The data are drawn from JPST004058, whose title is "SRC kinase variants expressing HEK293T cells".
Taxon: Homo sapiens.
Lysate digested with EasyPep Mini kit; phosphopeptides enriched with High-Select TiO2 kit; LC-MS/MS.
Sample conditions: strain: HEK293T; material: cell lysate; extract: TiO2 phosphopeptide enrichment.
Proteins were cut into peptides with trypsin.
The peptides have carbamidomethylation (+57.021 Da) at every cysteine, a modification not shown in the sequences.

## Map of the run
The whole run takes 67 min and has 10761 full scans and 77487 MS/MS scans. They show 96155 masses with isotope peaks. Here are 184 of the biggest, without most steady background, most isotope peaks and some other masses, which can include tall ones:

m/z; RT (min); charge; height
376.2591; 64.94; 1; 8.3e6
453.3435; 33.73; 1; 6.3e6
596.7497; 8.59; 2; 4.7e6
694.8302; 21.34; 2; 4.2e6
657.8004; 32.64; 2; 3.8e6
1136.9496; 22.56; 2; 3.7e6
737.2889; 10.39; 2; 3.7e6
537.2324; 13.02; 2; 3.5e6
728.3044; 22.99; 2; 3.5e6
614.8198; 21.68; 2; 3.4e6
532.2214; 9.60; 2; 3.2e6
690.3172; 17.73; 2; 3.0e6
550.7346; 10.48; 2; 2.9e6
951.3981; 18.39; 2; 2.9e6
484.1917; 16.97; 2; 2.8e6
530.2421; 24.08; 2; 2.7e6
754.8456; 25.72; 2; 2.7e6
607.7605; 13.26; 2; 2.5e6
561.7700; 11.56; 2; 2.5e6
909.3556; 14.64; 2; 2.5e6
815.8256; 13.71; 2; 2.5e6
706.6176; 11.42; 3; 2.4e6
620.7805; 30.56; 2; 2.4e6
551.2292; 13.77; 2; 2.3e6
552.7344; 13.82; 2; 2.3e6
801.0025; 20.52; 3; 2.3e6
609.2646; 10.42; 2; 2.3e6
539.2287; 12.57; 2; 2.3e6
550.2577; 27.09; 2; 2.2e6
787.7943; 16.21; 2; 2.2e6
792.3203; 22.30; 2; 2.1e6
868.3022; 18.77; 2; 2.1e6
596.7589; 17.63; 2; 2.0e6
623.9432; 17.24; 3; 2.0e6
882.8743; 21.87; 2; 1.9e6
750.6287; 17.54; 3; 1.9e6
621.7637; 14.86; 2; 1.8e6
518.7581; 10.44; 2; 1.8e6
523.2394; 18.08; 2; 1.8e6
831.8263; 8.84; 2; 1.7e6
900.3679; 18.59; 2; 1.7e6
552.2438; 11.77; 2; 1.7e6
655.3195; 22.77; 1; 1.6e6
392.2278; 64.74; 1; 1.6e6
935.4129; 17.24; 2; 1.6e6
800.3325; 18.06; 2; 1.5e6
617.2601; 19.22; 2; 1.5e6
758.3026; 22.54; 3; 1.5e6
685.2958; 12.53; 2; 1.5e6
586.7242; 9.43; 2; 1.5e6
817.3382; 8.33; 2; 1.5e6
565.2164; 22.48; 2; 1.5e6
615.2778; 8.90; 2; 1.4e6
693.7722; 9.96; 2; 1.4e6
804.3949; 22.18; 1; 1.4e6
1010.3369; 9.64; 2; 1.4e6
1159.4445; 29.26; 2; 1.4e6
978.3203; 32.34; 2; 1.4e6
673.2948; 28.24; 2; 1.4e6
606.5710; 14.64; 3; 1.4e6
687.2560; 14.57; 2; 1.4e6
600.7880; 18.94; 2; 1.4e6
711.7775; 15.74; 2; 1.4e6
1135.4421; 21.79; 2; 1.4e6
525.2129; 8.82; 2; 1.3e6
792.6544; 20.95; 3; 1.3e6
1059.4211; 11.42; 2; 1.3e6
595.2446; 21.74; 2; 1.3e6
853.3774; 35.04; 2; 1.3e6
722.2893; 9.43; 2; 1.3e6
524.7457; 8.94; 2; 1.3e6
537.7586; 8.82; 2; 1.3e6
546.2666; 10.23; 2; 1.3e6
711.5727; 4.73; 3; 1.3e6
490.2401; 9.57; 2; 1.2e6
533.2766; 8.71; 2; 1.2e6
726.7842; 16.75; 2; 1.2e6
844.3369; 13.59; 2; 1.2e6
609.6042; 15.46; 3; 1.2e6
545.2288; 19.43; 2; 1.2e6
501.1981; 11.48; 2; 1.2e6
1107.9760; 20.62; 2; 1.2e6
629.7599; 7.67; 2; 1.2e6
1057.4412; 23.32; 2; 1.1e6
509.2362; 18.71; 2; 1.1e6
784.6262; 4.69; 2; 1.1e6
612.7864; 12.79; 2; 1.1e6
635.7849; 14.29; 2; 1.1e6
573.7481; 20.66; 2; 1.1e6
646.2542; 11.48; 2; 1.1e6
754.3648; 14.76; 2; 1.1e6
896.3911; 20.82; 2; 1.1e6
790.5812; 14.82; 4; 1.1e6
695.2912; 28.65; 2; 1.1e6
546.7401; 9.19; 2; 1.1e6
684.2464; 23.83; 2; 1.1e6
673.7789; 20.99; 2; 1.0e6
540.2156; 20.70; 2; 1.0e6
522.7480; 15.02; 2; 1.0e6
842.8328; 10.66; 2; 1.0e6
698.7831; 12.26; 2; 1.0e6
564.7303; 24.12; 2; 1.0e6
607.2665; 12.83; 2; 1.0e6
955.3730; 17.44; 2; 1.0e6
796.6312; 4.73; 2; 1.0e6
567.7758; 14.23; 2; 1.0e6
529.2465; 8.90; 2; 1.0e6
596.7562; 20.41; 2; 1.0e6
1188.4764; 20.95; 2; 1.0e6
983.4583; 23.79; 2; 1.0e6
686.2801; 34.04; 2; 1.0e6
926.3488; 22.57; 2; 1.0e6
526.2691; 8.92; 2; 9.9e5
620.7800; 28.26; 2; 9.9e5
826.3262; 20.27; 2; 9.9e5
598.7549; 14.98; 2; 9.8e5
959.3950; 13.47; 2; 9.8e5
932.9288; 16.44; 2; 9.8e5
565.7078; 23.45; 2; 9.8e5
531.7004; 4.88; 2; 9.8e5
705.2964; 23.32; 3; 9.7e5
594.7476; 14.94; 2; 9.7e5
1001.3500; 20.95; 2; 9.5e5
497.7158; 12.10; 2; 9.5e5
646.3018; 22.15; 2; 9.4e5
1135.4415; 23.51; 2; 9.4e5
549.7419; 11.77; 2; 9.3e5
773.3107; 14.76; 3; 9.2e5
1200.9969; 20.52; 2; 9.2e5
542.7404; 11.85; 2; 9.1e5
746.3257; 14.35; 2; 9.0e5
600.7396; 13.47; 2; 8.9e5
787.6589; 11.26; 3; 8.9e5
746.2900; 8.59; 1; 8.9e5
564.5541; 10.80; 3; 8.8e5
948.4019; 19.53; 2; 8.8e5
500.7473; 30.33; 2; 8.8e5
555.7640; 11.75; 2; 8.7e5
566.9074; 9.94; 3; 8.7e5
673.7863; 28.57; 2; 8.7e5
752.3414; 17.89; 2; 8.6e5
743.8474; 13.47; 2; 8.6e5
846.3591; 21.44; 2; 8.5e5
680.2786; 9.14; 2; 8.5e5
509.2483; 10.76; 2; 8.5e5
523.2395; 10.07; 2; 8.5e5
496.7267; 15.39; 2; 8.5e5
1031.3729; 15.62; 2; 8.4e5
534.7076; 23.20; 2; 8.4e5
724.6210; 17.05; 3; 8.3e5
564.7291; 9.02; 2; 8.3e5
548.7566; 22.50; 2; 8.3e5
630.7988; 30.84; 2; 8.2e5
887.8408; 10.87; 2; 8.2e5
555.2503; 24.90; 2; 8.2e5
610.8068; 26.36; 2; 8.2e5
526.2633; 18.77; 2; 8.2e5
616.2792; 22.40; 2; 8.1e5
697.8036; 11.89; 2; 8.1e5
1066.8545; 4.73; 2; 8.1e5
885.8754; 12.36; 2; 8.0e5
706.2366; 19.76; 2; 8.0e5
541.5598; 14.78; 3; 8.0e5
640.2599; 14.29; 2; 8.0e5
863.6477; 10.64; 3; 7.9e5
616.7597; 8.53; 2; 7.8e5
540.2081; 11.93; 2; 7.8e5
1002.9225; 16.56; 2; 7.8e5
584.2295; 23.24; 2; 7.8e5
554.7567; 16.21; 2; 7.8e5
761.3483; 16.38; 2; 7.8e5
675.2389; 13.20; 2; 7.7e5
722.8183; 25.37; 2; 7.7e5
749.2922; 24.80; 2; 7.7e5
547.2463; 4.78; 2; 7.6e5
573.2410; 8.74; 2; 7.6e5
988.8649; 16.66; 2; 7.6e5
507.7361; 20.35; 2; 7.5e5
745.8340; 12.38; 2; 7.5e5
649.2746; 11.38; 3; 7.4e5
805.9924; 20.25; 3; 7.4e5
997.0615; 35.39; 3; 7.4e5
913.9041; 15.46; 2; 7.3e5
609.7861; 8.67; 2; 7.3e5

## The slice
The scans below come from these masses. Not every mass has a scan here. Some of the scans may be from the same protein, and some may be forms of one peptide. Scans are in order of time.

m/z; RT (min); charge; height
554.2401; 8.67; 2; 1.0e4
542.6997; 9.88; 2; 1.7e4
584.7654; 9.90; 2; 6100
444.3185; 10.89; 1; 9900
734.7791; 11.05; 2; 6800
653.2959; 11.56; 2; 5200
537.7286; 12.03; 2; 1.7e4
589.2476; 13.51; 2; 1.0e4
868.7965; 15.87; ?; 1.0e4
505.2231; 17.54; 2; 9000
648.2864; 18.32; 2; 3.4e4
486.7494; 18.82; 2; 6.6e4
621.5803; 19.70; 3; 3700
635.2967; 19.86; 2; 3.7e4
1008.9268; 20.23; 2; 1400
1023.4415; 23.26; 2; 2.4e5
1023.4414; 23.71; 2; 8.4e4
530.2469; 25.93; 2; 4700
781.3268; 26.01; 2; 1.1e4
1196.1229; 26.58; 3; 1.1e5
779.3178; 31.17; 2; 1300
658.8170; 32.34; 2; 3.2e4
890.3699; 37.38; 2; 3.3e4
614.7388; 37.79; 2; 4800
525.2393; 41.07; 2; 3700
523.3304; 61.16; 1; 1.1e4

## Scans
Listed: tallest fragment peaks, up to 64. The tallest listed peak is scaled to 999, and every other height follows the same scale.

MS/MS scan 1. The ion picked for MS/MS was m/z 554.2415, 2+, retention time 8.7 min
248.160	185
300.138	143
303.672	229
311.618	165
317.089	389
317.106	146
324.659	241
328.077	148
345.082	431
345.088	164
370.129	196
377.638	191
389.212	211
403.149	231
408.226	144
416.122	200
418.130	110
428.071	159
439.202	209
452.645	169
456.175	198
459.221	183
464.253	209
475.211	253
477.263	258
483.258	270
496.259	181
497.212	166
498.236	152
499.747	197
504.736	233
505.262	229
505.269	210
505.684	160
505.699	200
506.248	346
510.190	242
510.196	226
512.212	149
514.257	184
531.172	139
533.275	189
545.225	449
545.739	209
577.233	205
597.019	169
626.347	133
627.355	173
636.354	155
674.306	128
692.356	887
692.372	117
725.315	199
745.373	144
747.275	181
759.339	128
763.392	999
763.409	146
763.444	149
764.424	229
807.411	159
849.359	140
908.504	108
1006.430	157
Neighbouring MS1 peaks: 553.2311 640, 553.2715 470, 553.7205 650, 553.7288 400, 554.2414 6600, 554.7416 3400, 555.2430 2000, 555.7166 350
Matched peaks: {"248.160": "y2", "317.089": "a2", "345.082": "b2", "416.122": "b3", "477.263": "y5", "692.356": "y8", "763.392": "y9", "1006.430": "y10"}
Rank 1: TY[+79.9663]AGGTASATK (99%)

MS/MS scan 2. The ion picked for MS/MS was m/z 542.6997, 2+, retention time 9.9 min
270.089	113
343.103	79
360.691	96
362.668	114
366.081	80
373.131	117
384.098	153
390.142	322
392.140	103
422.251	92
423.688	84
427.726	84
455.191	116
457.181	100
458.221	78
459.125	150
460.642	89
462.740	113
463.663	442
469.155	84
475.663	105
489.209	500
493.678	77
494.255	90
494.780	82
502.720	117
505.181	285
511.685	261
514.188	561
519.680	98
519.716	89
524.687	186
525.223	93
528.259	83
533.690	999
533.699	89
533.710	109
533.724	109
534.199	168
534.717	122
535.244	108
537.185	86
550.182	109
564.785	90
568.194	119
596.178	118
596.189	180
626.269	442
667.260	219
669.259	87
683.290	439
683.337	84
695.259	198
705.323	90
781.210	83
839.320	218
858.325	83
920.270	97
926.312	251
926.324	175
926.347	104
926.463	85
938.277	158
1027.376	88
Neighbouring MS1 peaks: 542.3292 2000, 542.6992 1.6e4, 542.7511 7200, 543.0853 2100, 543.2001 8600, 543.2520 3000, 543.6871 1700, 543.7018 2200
Matched peaks: {"343.103": "internal VY[+79.9663]", "384.098": "b3-H2O", "390.142": "y2", "459.125": "b4", "460.642": "b7-H2O(2+)", "463.663": "y6(2+)", "489.209": "y3", "505.181": "y7-H2O(2+)", "514.188": "y7(2+)", "533.690": "p-H2O(2+)", "537.185": "internal Y[+79.9663]GHV", "568.194": "a5", "596.189": "b5", "626.269": "y4", "667.260": "a6", "683.290": "y5", "695.259": "b6", "920.270": "b7-H2O", "926.324": "y6", "938.277": "b7", "1027.376": "y7"}
Rank 1: GTY[+79.9663]GHVY[+79.9663]K (99%)

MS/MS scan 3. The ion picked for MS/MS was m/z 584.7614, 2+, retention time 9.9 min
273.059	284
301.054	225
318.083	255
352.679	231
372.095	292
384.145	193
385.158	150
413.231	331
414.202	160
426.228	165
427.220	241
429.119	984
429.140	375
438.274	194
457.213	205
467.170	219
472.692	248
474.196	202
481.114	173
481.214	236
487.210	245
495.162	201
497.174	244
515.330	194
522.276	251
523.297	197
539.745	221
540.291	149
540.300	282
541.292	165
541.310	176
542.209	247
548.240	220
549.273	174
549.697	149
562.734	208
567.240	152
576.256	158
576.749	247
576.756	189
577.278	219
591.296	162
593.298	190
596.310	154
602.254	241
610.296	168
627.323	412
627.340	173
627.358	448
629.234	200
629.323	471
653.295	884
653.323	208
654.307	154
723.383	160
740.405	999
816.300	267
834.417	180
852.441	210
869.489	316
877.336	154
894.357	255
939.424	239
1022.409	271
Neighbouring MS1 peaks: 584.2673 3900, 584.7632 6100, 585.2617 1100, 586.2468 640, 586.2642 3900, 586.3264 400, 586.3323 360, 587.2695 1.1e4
Matched peaks: {"273.059": "a2", "301.054": "b2", "426.228": "y7-NH3(2+)", "429.119": "b3", "481.214": "internal SQHQ", "522.276": "y4-H2O", "540.291": "y4", "542.209": "b4", "576.256": "p-NH3(2+)", "576.756": "p-NH3(2+) isotope", "610.296": "y5-NH3", "627.323": "y5", "629.234": "b5", "723.383": "y6-NH3", "740.405": "y6", "877.336": "b7-NH3", "894.357": "b7", "1022.409": "b8"}
Rank 1: GY[+79.9663]QLSQHQK (99%)

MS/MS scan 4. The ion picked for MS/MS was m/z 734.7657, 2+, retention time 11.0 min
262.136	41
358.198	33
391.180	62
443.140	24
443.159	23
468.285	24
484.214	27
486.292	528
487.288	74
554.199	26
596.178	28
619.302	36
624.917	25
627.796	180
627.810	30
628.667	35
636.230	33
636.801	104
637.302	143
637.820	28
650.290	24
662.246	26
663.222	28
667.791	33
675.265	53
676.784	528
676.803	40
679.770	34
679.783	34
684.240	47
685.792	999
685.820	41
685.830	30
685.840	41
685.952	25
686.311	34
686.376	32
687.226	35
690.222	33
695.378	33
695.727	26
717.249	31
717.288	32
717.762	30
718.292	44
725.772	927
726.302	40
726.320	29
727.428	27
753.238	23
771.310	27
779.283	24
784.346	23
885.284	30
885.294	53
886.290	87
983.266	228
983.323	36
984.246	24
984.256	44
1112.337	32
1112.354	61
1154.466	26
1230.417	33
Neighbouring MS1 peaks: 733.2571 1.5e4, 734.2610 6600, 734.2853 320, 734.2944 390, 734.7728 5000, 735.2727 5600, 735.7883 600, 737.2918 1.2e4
Matched peaks: {"675.265": "b6", "684.240": "y10(2+)", "725.772": "p-H2O(2+)", "1230.417": "y9"}
Rank 1: THGSEYY[+79.9663]ECSR (70%); THGSEY[+79.9663]YECSR (10%); THGSEYYECS[+79.9663]R (5%)

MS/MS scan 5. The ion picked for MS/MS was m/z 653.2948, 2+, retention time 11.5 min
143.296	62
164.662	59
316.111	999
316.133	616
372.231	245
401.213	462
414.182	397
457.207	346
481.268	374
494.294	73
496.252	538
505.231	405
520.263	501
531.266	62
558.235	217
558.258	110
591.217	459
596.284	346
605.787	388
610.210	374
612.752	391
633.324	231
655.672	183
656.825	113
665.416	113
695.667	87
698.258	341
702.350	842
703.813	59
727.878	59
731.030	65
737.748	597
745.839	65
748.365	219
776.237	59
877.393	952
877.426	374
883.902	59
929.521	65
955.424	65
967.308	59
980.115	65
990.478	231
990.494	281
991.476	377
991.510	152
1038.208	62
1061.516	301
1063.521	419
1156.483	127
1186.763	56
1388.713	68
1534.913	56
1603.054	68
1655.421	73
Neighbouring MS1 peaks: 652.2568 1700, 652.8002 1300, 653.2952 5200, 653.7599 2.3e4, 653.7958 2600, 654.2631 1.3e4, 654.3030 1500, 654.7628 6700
Matched peaks: {"316.111": "b3", "531.266": "y9(2+)", "633.324": "y5", "877.393": "y7", "990.478": "y8", "1061.516": "y9"}
Rank 1: DEALEDEDNKK (99%)

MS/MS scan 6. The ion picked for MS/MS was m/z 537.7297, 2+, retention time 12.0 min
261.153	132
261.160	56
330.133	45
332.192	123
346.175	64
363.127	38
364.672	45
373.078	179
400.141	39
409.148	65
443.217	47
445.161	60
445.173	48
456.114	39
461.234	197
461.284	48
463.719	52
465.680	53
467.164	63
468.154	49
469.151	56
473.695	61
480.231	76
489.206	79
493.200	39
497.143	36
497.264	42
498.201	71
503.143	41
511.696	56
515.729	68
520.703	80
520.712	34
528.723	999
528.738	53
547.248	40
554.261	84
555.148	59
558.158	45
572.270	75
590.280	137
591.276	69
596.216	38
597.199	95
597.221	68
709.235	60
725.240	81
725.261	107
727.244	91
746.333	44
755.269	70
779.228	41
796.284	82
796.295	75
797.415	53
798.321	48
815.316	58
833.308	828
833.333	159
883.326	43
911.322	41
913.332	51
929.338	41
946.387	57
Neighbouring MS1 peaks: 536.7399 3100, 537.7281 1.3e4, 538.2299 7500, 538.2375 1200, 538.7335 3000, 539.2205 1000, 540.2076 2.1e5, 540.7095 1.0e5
Matched peaks: {"261.153": "y2", "332.192": "y3", "373.078": "internal Y[+79.9663]E", "443.217": "y4-H2O", "461.234": "y4", "467.164": "b3-H2O", "468.154": "b3-NH3", "473.695": "y7(2+)", "528.723": "p-H2O(2+)", "572.270": "y5-H2O", "590.280": "y5", "596.216": "b4-H2O", "597.199": "b4-NH3", "725.261": "b5-H2O", "796.295": "b6-H2O", "833.308": "y6", "911.322": "b7-NH3", "946.387": "y7"}
Rank 1: QIY[+79.9663]EEANK (99%)

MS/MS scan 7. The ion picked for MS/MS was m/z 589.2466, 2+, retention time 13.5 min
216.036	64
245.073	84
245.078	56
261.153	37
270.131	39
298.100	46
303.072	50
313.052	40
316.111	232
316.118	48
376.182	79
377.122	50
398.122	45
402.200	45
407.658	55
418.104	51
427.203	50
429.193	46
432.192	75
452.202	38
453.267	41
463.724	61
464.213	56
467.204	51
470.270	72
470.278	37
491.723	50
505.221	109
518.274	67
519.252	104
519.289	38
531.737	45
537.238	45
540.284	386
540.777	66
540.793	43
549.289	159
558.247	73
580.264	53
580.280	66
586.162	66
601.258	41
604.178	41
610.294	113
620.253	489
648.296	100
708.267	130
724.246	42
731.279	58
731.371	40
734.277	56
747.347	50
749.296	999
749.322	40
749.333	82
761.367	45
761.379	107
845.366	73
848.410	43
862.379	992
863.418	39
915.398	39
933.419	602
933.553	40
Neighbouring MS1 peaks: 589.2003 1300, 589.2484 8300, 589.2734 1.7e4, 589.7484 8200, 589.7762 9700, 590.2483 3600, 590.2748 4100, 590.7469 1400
Against scan 5, this peptide measures about 128.10 Da lighter. Recurring here: scan 5's b3. Moved by the same mass: that scan's y5 to 505.221 (y4 here), y7 to 749.296 (y6 here), y8 to 862.379 (y7 here), y9 to 933.419 (y8 here).
Matched peaks: {"245.078": "b2", "261.153": "y2", "298.100": "b3-H2O", "316.111": "b3", "376.182": "y3", "429.193": "b4", "467.204": "y8(2+)", "505.221": "y4", "531.737": "y9(2+)", "558.247": "b5", "620.253": "y5", "731.279": "y6-H2O", "749.296": "y6", "845.366": "y7-NH3", "862.379": "y7", "915.398": "y8-H2O", "933.419": "y8"}
Rank 1: DEALEDEDNK (99%)

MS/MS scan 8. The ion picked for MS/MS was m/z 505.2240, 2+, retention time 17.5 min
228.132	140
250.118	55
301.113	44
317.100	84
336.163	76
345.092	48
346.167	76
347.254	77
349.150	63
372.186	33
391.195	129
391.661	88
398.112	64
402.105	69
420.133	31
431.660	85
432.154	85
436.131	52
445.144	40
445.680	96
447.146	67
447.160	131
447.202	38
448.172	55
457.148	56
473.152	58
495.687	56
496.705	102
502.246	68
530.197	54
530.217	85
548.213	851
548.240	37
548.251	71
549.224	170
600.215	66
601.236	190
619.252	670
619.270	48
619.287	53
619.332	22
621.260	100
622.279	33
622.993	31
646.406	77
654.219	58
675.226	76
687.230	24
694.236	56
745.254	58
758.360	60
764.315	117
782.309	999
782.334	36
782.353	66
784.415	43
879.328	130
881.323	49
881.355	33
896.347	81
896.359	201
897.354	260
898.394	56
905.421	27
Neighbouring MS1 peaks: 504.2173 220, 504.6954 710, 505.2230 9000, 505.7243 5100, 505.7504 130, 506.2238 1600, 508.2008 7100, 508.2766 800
Matched peaks: {"228.132": "b2", "349.150": "internal NYA", "391.195": "b3", "391.661": "y6(2+)", "402.105": "internal TY[+79.9663]G", "447.160": "y3", "496.705": "p-NH3(2+)", "530.197": "y4-H2O", "548.213": "y4", "601.236": "y5-H2O", "619.252": "y5", "764.315": "y6-H2O", "782.309": "y6", "879.328": "y7-NH3", "896.359": "y7"}
Rank 1: LNYATY[+79.9663]GK (99%)

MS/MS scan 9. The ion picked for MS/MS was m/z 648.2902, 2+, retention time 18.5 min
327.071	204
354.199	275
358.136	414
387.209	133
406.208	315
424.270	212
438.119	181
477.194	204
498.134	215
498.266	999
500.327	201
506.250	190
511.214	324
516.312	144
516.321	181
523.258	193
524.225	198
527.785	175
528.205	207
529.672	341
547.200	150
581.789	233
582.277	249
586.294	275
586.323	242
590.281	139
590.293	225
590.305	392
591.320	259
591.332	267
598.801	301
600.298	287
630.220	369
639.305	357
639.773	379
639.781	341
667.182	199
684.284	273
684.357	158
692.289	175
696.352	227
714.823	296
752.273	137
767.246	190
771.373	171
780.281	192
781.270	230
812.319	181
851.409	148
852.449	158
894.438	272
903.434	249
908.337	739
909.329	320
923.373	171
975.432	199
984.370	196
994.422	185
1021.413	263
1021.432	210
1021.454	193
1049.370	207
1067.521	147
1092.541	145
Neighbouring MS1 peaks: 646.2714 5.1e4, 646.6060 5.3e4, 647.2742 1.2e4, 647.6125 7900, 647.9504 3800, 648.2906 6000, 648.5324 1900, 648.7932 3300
Matched peaks: {"438.119": "b3", "498.266": "y8(2+)", "511.214": "b8(2+)", "516.312": "y4", "639.781": "p-NH3(2+)", "667.182": "b5", "752.273": "a6", "780.281": "b6", "908.337": "b7", "1021.413": "b8"}
Rank 1: Y[+79.9663]GHDNLQLQK (95%)

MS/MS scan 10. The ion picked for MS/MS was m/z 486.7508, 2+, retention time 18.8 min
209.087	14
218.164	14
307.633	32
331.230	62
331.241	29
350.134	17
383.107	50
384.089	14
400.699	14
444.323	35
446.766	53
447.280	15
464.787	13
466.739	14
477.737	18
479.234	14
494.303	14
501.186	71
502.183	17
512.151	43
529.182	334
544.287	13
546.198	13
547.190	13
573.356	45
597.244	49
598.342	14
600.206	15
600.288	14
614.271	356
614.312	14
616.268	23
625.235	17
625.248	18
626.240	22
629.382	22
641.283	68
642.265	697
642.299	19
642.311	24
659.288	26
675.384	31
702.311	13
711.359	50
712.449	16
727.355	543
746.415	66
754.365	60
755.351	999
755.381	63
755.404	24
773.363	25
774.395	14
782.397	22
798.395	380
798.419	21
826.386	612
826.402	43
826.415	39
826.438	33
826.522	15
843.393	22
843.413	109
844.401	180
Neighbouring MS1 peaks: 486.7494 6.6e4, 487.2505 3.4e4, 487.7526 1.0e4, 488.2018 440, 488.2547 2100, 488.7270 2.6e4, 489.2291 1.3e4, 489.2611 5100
Matched peaks: {"331.230": "y3", "383.107": "b2-NH3", "444.323": "y4", "477.737": "p-H2O(2+)", "501.186": "a3", "512.151": "b3-NH3", "529.182": "b3", "573.356": "y5", "614.271": "a4", "625.235": "b4-NH3", "642.265": "b4", "727.355": "a5", "755.351": "b5", "798.395": "a6", "826.386": "b6"}
Rank 1: Y[+79.9663]RELLAK (98%)

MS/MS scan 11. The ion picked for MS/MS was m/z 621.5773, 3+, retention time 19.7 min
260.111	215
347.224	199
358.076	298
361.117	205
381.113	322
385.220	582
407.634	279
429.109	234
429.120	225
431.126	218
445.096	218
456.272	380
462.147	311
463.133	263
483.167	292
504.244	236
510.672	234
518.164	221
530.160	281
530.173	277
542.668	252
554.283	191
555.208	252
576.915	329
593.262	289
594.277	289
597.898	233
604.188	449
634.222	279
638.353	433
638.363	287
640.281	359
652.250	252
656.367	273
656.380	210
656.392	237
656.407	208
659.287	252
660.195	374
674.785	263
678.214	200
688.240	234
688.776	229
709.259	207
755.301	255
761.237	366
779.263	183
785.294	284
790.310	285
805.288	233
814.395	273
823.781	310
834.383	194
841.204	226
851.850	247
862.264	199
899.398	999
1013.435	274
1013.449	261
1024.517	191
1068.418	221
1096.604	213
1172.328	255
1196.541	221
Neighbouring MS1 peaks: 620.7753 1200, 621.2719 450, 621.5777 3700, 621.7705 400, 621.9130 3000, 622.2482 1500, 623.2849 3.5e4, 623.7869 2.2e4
Matched peaks: {"385.220": "y3", "429.120": "internal ANY[+79.9663]", "593.262": "y10(2+)", "638.363": "y6-H2O", "656.367": "y6", "660.195": "b6-H2O", "678.214": "b6", "761.237": "b7-H2O", "779.263": "b7", "851.850": "y15(2+)", "899.398": "y7", "1013.449": "y8"}
Rank 1: CADDSETANY[+79.9663]ISAHTK (85%)

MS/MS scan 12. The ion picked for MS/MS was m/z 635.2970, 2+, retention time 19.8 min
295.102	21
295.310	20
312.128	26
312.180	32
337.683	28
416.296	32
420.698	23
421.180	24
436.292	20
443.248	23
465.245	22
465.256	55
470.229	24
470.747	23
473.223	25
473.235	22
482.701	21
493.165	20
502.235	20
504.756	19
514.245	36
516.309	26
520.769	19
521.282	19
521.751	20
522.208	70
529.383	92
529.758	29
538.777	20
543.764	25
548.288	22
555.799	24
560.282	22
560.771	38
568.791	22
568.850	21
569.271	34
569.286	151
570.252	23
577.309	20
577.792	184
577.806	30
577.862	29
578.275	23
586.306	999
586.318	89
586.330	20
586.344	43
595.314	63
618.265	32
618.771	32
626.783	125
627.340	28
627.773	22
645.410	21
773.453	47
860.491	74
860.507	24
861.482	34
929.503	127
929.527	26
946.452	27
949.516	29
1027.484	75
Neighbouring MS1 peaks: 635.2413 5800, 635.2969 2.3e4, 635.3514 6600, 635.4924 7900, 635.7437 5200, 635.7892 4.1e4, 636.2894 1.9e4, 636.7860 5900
Matched peaks: nothing assigned
Rank 1: unknown

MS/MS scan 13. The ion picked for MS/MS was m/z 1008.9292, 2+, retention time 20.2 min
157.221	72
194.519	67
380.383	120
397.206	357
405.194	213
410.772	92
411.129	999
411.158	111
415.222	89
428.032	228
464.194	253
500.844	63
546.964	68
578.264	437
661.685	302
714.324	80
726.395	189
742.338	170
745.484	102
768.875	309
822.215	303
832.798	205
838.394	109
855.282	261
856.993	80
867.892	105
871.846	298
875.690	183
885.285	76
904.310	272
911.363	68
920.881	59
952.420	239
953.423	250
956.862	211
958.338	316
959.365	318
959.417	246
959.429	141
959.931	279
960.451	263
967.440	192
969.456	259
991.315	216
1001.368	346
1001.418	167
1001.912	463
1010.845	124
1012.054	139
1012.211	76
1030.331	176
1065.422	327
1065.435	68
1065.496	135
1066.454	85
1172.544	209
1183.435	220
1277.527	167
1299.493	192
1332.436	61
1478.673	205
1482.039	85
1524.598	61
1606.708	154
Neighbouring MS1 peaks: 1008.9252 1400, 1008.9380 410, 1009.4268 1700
Matched peaks: {"411.129": "y3", "578.264": "b6", "838.394": "b8", "911.363": "y8", "952.420": "b9", "953.423": "b9 isotope", "959.931": "p-H3PO4(2+)", "967.440": "y10-H3PO4", "1065.422": "y10", "1478.673": "b15", "1606.708": "b16"}
Rank 1: SNPHAAYPNPGPSTSQPQS[+79.9663] (45%)

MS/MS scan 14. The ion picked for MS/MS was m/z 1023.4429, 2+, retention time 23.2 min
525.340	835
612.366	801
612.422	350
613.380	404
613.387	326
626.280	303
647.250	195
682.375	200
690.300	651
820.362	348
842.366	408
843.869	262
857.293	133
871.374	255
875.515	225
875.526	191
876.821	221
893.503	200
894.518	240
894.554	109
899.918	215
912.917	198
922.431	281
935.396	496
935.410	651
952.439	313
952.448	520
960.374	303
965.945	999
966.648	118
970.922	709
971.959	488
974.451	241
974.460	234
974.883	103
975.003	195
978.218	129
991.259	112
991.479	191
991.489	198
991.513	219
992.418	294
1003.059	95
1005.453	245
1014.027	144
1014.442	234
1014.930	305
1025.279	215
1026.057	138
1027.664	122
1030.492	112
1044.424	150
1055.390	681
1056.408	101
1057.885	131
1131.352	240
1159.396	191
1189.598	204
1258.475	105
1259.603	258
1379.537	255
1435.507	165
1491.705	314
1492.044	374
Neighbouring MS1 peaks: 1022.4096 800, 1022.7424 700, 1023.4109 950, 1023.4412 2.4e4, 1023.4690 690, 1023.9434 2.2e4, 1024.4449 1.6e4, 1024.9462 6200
Matched peaks: {"525.340": "b5", "612.366": "b6", "690.300": "y7", "842.366": "b15(2+)", "857.293": "y8", "893.503": "b9-H3PO4", "935.396": "b17(2+)", "970.922": "b18(2+)", "974.451": "p-H3PO4(2+)", "974.460": "b9-NH3", "991.489": "b9", "1014.442": "p-H2O(2+)", "1014.930": "p-NH3(2+)", "1055.390": "y10", "1189.598": "b11"}
Rank 1: KPVTVSPTT[+79.9663]PTS[+79.9663]PTEGEAS (55%); KPVTVSPT[+79.9663]TPTS[+79.9663]PTEGEAS (25%); KPVTVS[+79.9663]PTTPTS[+79.9663]PTEGEAS (5%)

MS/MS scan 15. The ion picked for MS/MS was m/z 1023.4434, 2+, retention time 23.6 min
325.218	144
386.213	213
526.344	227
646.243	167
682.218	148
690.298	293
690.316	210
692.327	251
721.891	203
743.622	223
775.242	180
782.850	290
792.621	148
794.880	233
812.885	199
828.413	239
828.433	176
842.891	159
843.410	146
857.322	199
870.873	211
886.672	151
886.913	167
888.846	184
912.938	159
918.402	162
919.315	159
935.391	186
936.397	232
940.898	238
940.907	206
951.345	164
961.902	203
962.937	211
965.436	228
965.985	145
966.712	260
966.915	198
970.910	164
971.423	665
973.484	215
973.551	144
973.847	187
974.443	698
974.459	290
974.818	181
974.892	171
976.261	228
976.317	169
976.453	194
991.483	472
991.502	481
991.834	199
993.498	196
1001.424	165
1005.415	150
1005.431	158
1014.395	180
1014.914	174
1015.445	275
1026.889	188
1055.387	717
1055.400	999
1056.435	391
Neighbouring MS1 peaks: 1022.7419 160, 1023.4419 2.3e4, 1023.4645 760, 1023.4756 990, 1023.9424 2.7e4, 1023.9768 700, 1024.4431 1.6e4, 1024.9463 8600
Matched peaks: {"325.218": "b3", "690.298": "y7", "692.327": "b6", "870.873": "b16(2+)", "935.391": "b17(2+)", "961.902": "b18-H2O(2+)", "970.910": "b18(2+)", "973.484": "b9-H2O", "974.443": "p-H3PO4(2+)", "974.459": "b9-NH3", "991.483": "b9", "1014.914": "p-NH3(2+)", "1055.387": "y10"}
Rank 1: KPVTVS[+79.9663]PTTPTS[+79.9663]PTEGEAS (70%); KPVT[+79.9663]VSPTTPTS[+79.9663]PTEGEAS (5%); KPVTVS[+79.9663]PTTPT[+79.9663]SPTEGEAS (5%)

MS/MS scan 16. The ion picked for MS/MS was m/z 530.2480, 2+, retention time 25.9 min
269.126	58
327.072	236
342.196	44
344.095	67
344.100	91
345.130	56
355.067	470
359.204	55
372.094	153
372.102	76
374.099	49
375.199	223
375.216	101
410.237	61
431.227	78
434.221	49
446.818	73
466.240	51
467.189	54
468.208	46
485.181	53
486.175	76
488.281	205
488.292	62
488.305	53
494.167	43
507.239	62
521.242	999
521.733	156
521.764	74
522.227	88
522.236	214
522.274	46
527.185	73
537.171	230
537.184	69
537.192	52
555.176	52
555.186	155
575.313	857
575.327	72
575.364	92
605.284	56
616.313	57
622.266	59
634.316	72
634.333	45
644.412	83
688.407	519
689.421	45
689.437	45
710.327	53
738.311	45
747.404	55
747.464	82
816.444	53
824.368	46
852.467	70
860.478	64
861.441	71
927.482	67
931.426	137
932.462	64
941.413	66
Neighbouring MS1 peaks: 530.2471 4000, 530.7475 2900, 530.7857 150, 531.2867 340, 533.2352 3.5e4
Matched peaks: {"344.100": "a2", "355.067": "b2-NH3", "372.094": "b2", "375.199": "y3", "485.181": "b3", "488.281": "y4", "521.242": "p-H2O(2+)", "521.733": "p-NH3(2+)", "555.186": "b4-NH3", "575.313": "y5", "688.407": "y6", "738.311": "b6-H2O", "931.426": "y7"}
Rank 1: QY[+79.9663]LSIAER (99%)

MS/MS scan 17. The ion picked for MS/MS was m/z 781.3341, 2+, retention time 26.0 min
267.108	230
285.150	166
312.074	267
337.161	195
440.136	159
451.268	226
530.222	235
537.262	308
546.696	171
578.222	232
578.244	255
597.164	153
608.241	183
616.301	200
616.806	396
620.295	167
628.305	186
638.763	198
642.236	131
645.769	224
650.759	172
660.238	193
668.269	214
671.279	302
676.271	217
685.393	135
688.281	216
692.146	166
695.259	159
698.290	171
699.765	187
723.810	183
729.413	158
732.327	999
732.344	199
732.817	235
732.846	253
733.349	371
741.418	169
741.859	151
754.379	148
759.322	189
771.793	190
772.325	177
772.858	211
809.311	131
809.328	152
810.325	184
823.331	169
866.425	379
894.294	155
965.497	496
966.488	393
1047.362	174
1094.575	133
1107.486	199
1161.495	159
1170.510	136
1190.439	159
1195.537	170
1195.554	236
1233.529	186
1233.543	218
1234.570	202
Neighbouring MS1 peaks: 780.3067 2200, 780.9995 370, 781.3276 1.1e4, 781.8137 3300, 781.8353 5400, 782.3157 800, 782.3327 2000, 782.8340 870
Matched peaks: {"440.136": "a3", "537.262": "y4", "597.164": "b4", "616.301": "y10(2+)", "699.765": "b11-NH3(2+)", "732.344": "p-H3PO4(2+)", "732.846": "p-H3PO4(2+) isotope", "733.349": "p-H3PO4(2+) 2nd isotope", "772.325": "p-H2O(2+)", "809.328": "b6", "866.425": "y7", "965.497": "y8", "1170.510": "b10-H3PO4"}
Rank 1: YS[+79.9663]HEVLSEENFK (95%)

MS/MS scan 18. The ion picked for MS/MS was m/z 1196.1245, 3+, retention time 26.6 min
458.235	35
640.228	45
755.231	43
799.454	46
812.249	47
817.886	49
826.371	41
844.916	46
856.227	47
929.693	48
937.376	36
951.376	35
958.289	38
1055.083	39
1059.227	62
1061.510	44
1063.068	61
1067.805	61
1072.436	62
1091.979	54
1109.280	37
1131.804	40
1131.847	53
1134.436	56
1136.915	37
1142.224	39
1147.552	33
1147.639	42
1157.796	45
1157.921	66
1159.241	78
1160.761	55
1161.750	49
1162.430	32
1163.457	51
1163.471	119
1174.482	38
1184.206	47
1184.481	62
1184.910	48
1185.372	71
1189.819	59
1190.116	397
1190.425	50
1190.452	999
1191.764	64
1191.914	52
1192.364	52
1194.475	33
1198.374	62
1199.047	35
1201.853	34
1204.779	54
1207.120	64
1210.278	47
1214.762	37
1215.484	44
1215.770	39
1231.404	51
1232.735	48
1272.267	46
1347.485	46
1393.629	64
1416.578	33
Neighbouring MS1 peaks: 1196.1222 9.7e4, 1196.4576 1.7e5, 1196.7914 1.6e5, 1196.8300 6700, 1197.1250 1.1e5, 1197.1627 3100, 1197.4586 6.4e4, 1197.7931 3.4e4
Matched peaks: nothing assigned
Rank 1: unassigned

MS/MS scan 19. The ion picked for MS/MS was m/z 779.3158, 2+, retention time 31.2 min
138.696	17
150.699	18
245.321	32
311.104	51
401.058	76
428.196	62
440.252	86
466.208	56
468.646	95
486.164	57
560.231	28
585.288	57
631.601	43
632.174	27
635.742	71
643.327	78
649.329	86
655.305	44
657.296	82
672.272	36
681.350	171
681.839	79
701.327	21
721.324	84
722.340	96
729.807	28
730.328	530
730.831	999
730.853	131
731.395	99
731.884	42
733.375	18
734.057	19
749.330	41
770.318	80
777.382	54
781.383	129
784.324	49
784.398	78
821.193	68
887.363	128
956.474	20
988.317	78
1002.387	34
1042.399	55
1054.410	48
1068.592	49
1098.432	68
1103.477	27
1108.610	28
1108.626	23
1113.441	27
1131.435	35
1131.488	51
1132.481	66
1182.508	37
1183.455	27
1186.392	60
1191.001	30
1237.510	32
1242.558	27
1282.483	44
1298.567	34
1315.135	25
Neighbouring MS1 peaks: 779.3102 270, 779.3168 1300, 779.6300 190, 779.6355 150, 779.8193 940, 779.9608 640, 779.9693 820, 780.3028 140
Matched peaks: {"730.328": "p-H3PO4(2+)", "770.318": "p-H2O(2+)", "887.363": "b7", "1002.387": "b8", "1113.441": "b9-H2O", "1131.435": "b9"}
Rank 1: S[+79.9663]RSFTLDDES[+79.9663]LK (70%); SRS[+79.9663]FTLDDES[+79.9663]LK (10%); SRSFT[+79.9663]LDDES[+79.9663]LK (5%)

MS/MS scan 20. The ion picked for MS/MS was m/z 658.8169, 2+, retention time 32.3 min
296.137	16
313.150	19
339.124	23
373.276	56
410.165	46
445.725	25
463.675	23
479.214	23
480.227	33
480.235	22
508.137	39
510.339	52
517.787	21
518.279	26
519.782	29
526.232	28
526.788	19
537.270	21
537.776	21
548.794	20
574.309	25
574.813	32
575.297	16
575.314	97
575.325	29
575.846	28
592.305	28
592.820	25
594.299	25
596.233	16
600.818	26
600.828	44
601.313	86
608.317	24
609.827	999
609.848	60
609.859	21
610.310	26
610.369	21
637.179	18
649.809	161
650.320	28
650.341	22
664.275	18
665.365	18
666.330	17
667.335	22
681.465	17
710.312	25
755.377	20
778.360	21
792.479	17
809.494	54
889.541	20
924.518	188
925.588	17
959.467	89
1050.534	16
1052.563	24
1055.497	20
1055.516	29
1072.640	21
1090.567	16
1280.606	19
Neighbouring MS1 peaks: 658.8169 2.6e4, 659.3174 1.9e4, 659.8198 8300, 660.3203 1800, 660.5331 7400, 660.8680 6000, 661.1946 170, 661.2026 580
Matched peaks: {"373.276": "y3", "410.165": "b4-H3PO4", "463.675": "b8-H2O(2+)", "480.235": "b9-H3PO4(2+)", "508.137": "b4", "510.339": "y4", "517.787": "y9-H2O(2+)", "518.279": "y9-NH3(2+)", "526.788": "y9(2+)", "575.314": "y10(2+)", "596.233": "b6-H3PO4", "609.827": "p-H3PO4(2+)", "637.179": "b5", "649.809": "p-H2O(2+)", "809.494": "y7", "924.518": "y8", "959.467": "b9-H3PO4", "1052.563": "y9"}
Rank 1: S[+79.9663]PQDEGLHLLK (90%)

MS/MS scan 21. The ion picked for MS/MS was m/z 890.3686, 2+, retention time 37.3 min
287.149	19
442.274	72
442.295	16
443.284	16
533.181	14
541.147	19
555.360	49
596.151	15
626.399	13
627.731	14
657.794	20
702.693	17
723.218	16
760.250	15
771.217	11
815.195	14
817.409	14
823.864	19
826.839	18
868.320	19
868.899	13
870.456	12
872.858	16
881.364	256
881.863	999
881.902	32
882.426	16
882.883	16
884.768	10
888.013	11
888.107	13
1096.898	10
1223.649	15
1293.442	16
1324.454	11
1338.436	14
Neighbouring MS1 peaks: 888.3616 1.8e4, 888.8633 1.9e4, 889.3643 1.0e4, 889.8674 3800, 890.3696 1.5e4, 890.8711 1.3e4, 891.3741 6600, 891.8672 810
Matched peaks: {"287.149": "a2", "442.274": "y4", "541.147": "b3-NH3", "555.360": "y5", "626.399": "y6", "881.364": "p-H2O(2+)", "881.863": "p-NH3(2+)", "1338.436": "b9"}
Rank 1: QWY[+79.9663]ESHY[+79.9663]ALPLGR (50%); QWY[+79.9663]ES[+79.9663]HYALPLGR (30%); QWYES[+79.9663]HY[+79.9663]ALPLGR (5%)

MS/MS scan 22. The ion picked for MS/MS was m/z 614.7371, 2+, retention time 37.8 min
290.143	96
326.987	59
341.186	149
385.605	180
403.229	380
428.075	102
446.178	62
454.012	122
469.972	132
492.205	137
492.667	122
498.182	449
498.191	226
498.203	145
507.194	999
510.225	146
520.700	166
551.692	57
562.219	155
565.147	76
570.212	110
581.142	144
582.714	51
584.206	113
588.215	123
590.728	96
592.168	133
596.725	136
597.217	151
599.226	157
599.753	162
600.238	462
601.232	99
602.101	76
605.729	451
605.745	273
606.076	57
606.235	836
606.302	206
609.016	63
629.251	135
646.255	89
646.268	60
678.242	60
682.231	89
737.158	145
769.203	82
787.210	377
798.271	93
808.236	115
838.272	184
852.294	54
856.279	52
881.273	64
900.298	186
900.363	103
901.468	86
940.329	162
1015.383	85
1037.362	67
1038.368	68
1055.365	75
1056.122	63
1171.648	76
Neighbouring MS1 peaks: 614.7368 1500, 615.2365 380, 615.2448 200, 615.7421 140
Matched peaks: {"498.182": "y7-H2O(2+)", "507.194": "y7(2+)", "605.729": "p-H2O(2+)", "769.203": "y5-H2O", "787.210": "y5", "900.298": "y6"}
Rank 1: GTGLLS[+79.9663]SDY[+79.9663]R (40%); GTGLLSS[+79.9663]DY[+79.9663]R (30%); GTGLLS[+79.9663]S[+79.9663]DYR (15%)

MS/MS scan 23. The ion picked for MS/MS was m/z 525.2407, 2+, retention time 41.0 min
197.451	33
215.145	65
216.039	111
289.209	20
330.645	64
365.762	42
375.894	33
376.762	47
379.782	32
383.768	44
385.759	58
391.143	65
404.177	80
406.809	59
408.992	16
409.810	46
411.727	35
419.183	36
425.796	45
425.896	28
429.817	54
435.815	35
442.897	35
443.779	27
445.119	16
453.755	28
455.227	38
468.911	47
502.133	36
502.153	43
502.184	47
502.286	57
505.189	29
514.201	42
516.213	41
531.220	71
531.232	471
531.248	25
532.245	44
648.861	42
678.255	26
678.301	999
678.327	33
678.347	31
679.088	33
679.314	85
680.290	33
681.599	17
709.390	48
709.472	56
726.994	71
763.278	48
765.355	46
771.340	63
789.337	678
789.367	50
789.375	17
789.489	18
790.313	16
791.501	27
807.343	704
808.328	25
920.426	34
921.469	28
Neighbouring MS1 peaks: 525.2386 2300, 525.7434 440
Matched peaks: {"404.177": "y5(2+)", "514.201": "y3-NH3", "531.232": "y3", "678.301": "y4", "789.337": "y5-H2O", "790.313": "y5-NH3", "807.343": "y5", "920.426": "y6"}
Rank 1: ELEFY[+79.9663]LR (60%)

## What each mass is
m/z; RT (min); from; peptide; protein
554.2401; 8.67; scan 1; TY[+79.9663]AGGTASATK; CAST
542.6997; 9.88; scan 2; GTY[+79.9663]GHVY[+79.9663]K; CDK8 (or a close relative)
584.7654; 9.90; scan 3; GY[+79.9663]QLSQHQK; ZNF331
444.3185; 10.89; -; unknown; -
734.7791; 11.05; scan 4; THGSEYY[+79.9663]ECSR (site uncertain); ARIH2
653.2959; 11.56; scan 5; DEALEDEDNKK; EIF2S2
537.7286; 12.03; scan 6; QIY[+79.9663]EEANK; CRNKL1
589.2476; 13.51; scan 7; DEALEDEDNK; EIF2S2
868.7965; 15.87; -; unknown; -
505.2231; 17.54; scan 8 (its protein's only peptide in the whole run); LNYATY[+79.9663]GK; TRNAU1AP (rests on one peptide)
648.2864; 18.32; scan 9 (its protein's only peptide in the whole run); Y[+79.9663]GHDNLQLQK; ZNF100 (rests on one peptide)
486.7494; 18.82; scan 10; Y[+79.9663]RELLAK; CAST (or a close relative)
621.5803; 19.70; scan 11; CADDSETANY[+79.9663]ISAHTK; ARIH2
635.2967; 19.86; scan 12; unknown; -
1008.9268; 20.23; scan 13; SNPHAAYPNPGPSTSQPQS[+79.9663] (only a guess); CDK8, if the peptide is right
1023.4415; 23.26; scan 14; KPVTVSPTT[+79.9663]PTS[+79.9663]PTEGEAS (site uncertain); DYNC1LI1
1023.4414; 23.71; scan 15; KPVTVS[+79.9663]PTTPTS[+79.9663]PTEGEAS (site uncertain); DYNC1LI1
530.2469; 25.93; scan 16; QY[+79.9663]LSIAER; MSX2 (or a close relative)
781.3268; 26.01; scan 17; YS[+79.9663]HEVLSEENFK; ZC3HAV1
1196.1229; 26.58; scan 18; unknown; -
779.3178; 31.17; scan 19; S[+79.9663]RSFTLDDES[+79.9663]LK (site uncertain); PROSER2
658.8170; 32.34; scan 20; S[+79.9663]PQDEGLHLLK; MICAL3
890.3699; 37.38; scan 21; QWY[+79.9663]ESHY[+79.9663]ALPLGR (site uncertain); RPS8
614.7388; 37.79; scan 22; GTGLLS[+79.9663]SDY[+79.9663]R (site uncertain); ZC3HAV1
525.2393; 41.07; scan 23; ELEFY[+79.9663]LR (uncertain); RPS8, if the peptide is right
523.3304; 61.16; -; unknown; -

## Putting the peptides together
- Scans 1 and 10: 2 peptides of Isoform 5 of Calpastatin (CAST, P20810-5). These scans cover residues 60-70 and 266-272 of its 756 residues. 1 of the peptides could also come from a close relative.
- Scans 4 and 11: 2 peptides of E3 ubiquitin-protein ligase ARIH2 (ARIH2, O95376). These scans cover residues 280-295 and 332-342 of its 493 residues.
- Scans 5 and 7: 2 peptides of Eukaryotic translation initiation factor 2 subunit 2 (EIF2S2, P20042). These scans cover residues 143-153 of its 333 residues.
- Scans 17 and 22: 2 peptides of Zinc finger CCCH-type antiviral protein 1 (ZC3HAV1, Q7Z2W4). These scans cover residues 108-119 and 402-411 of its 902 residues.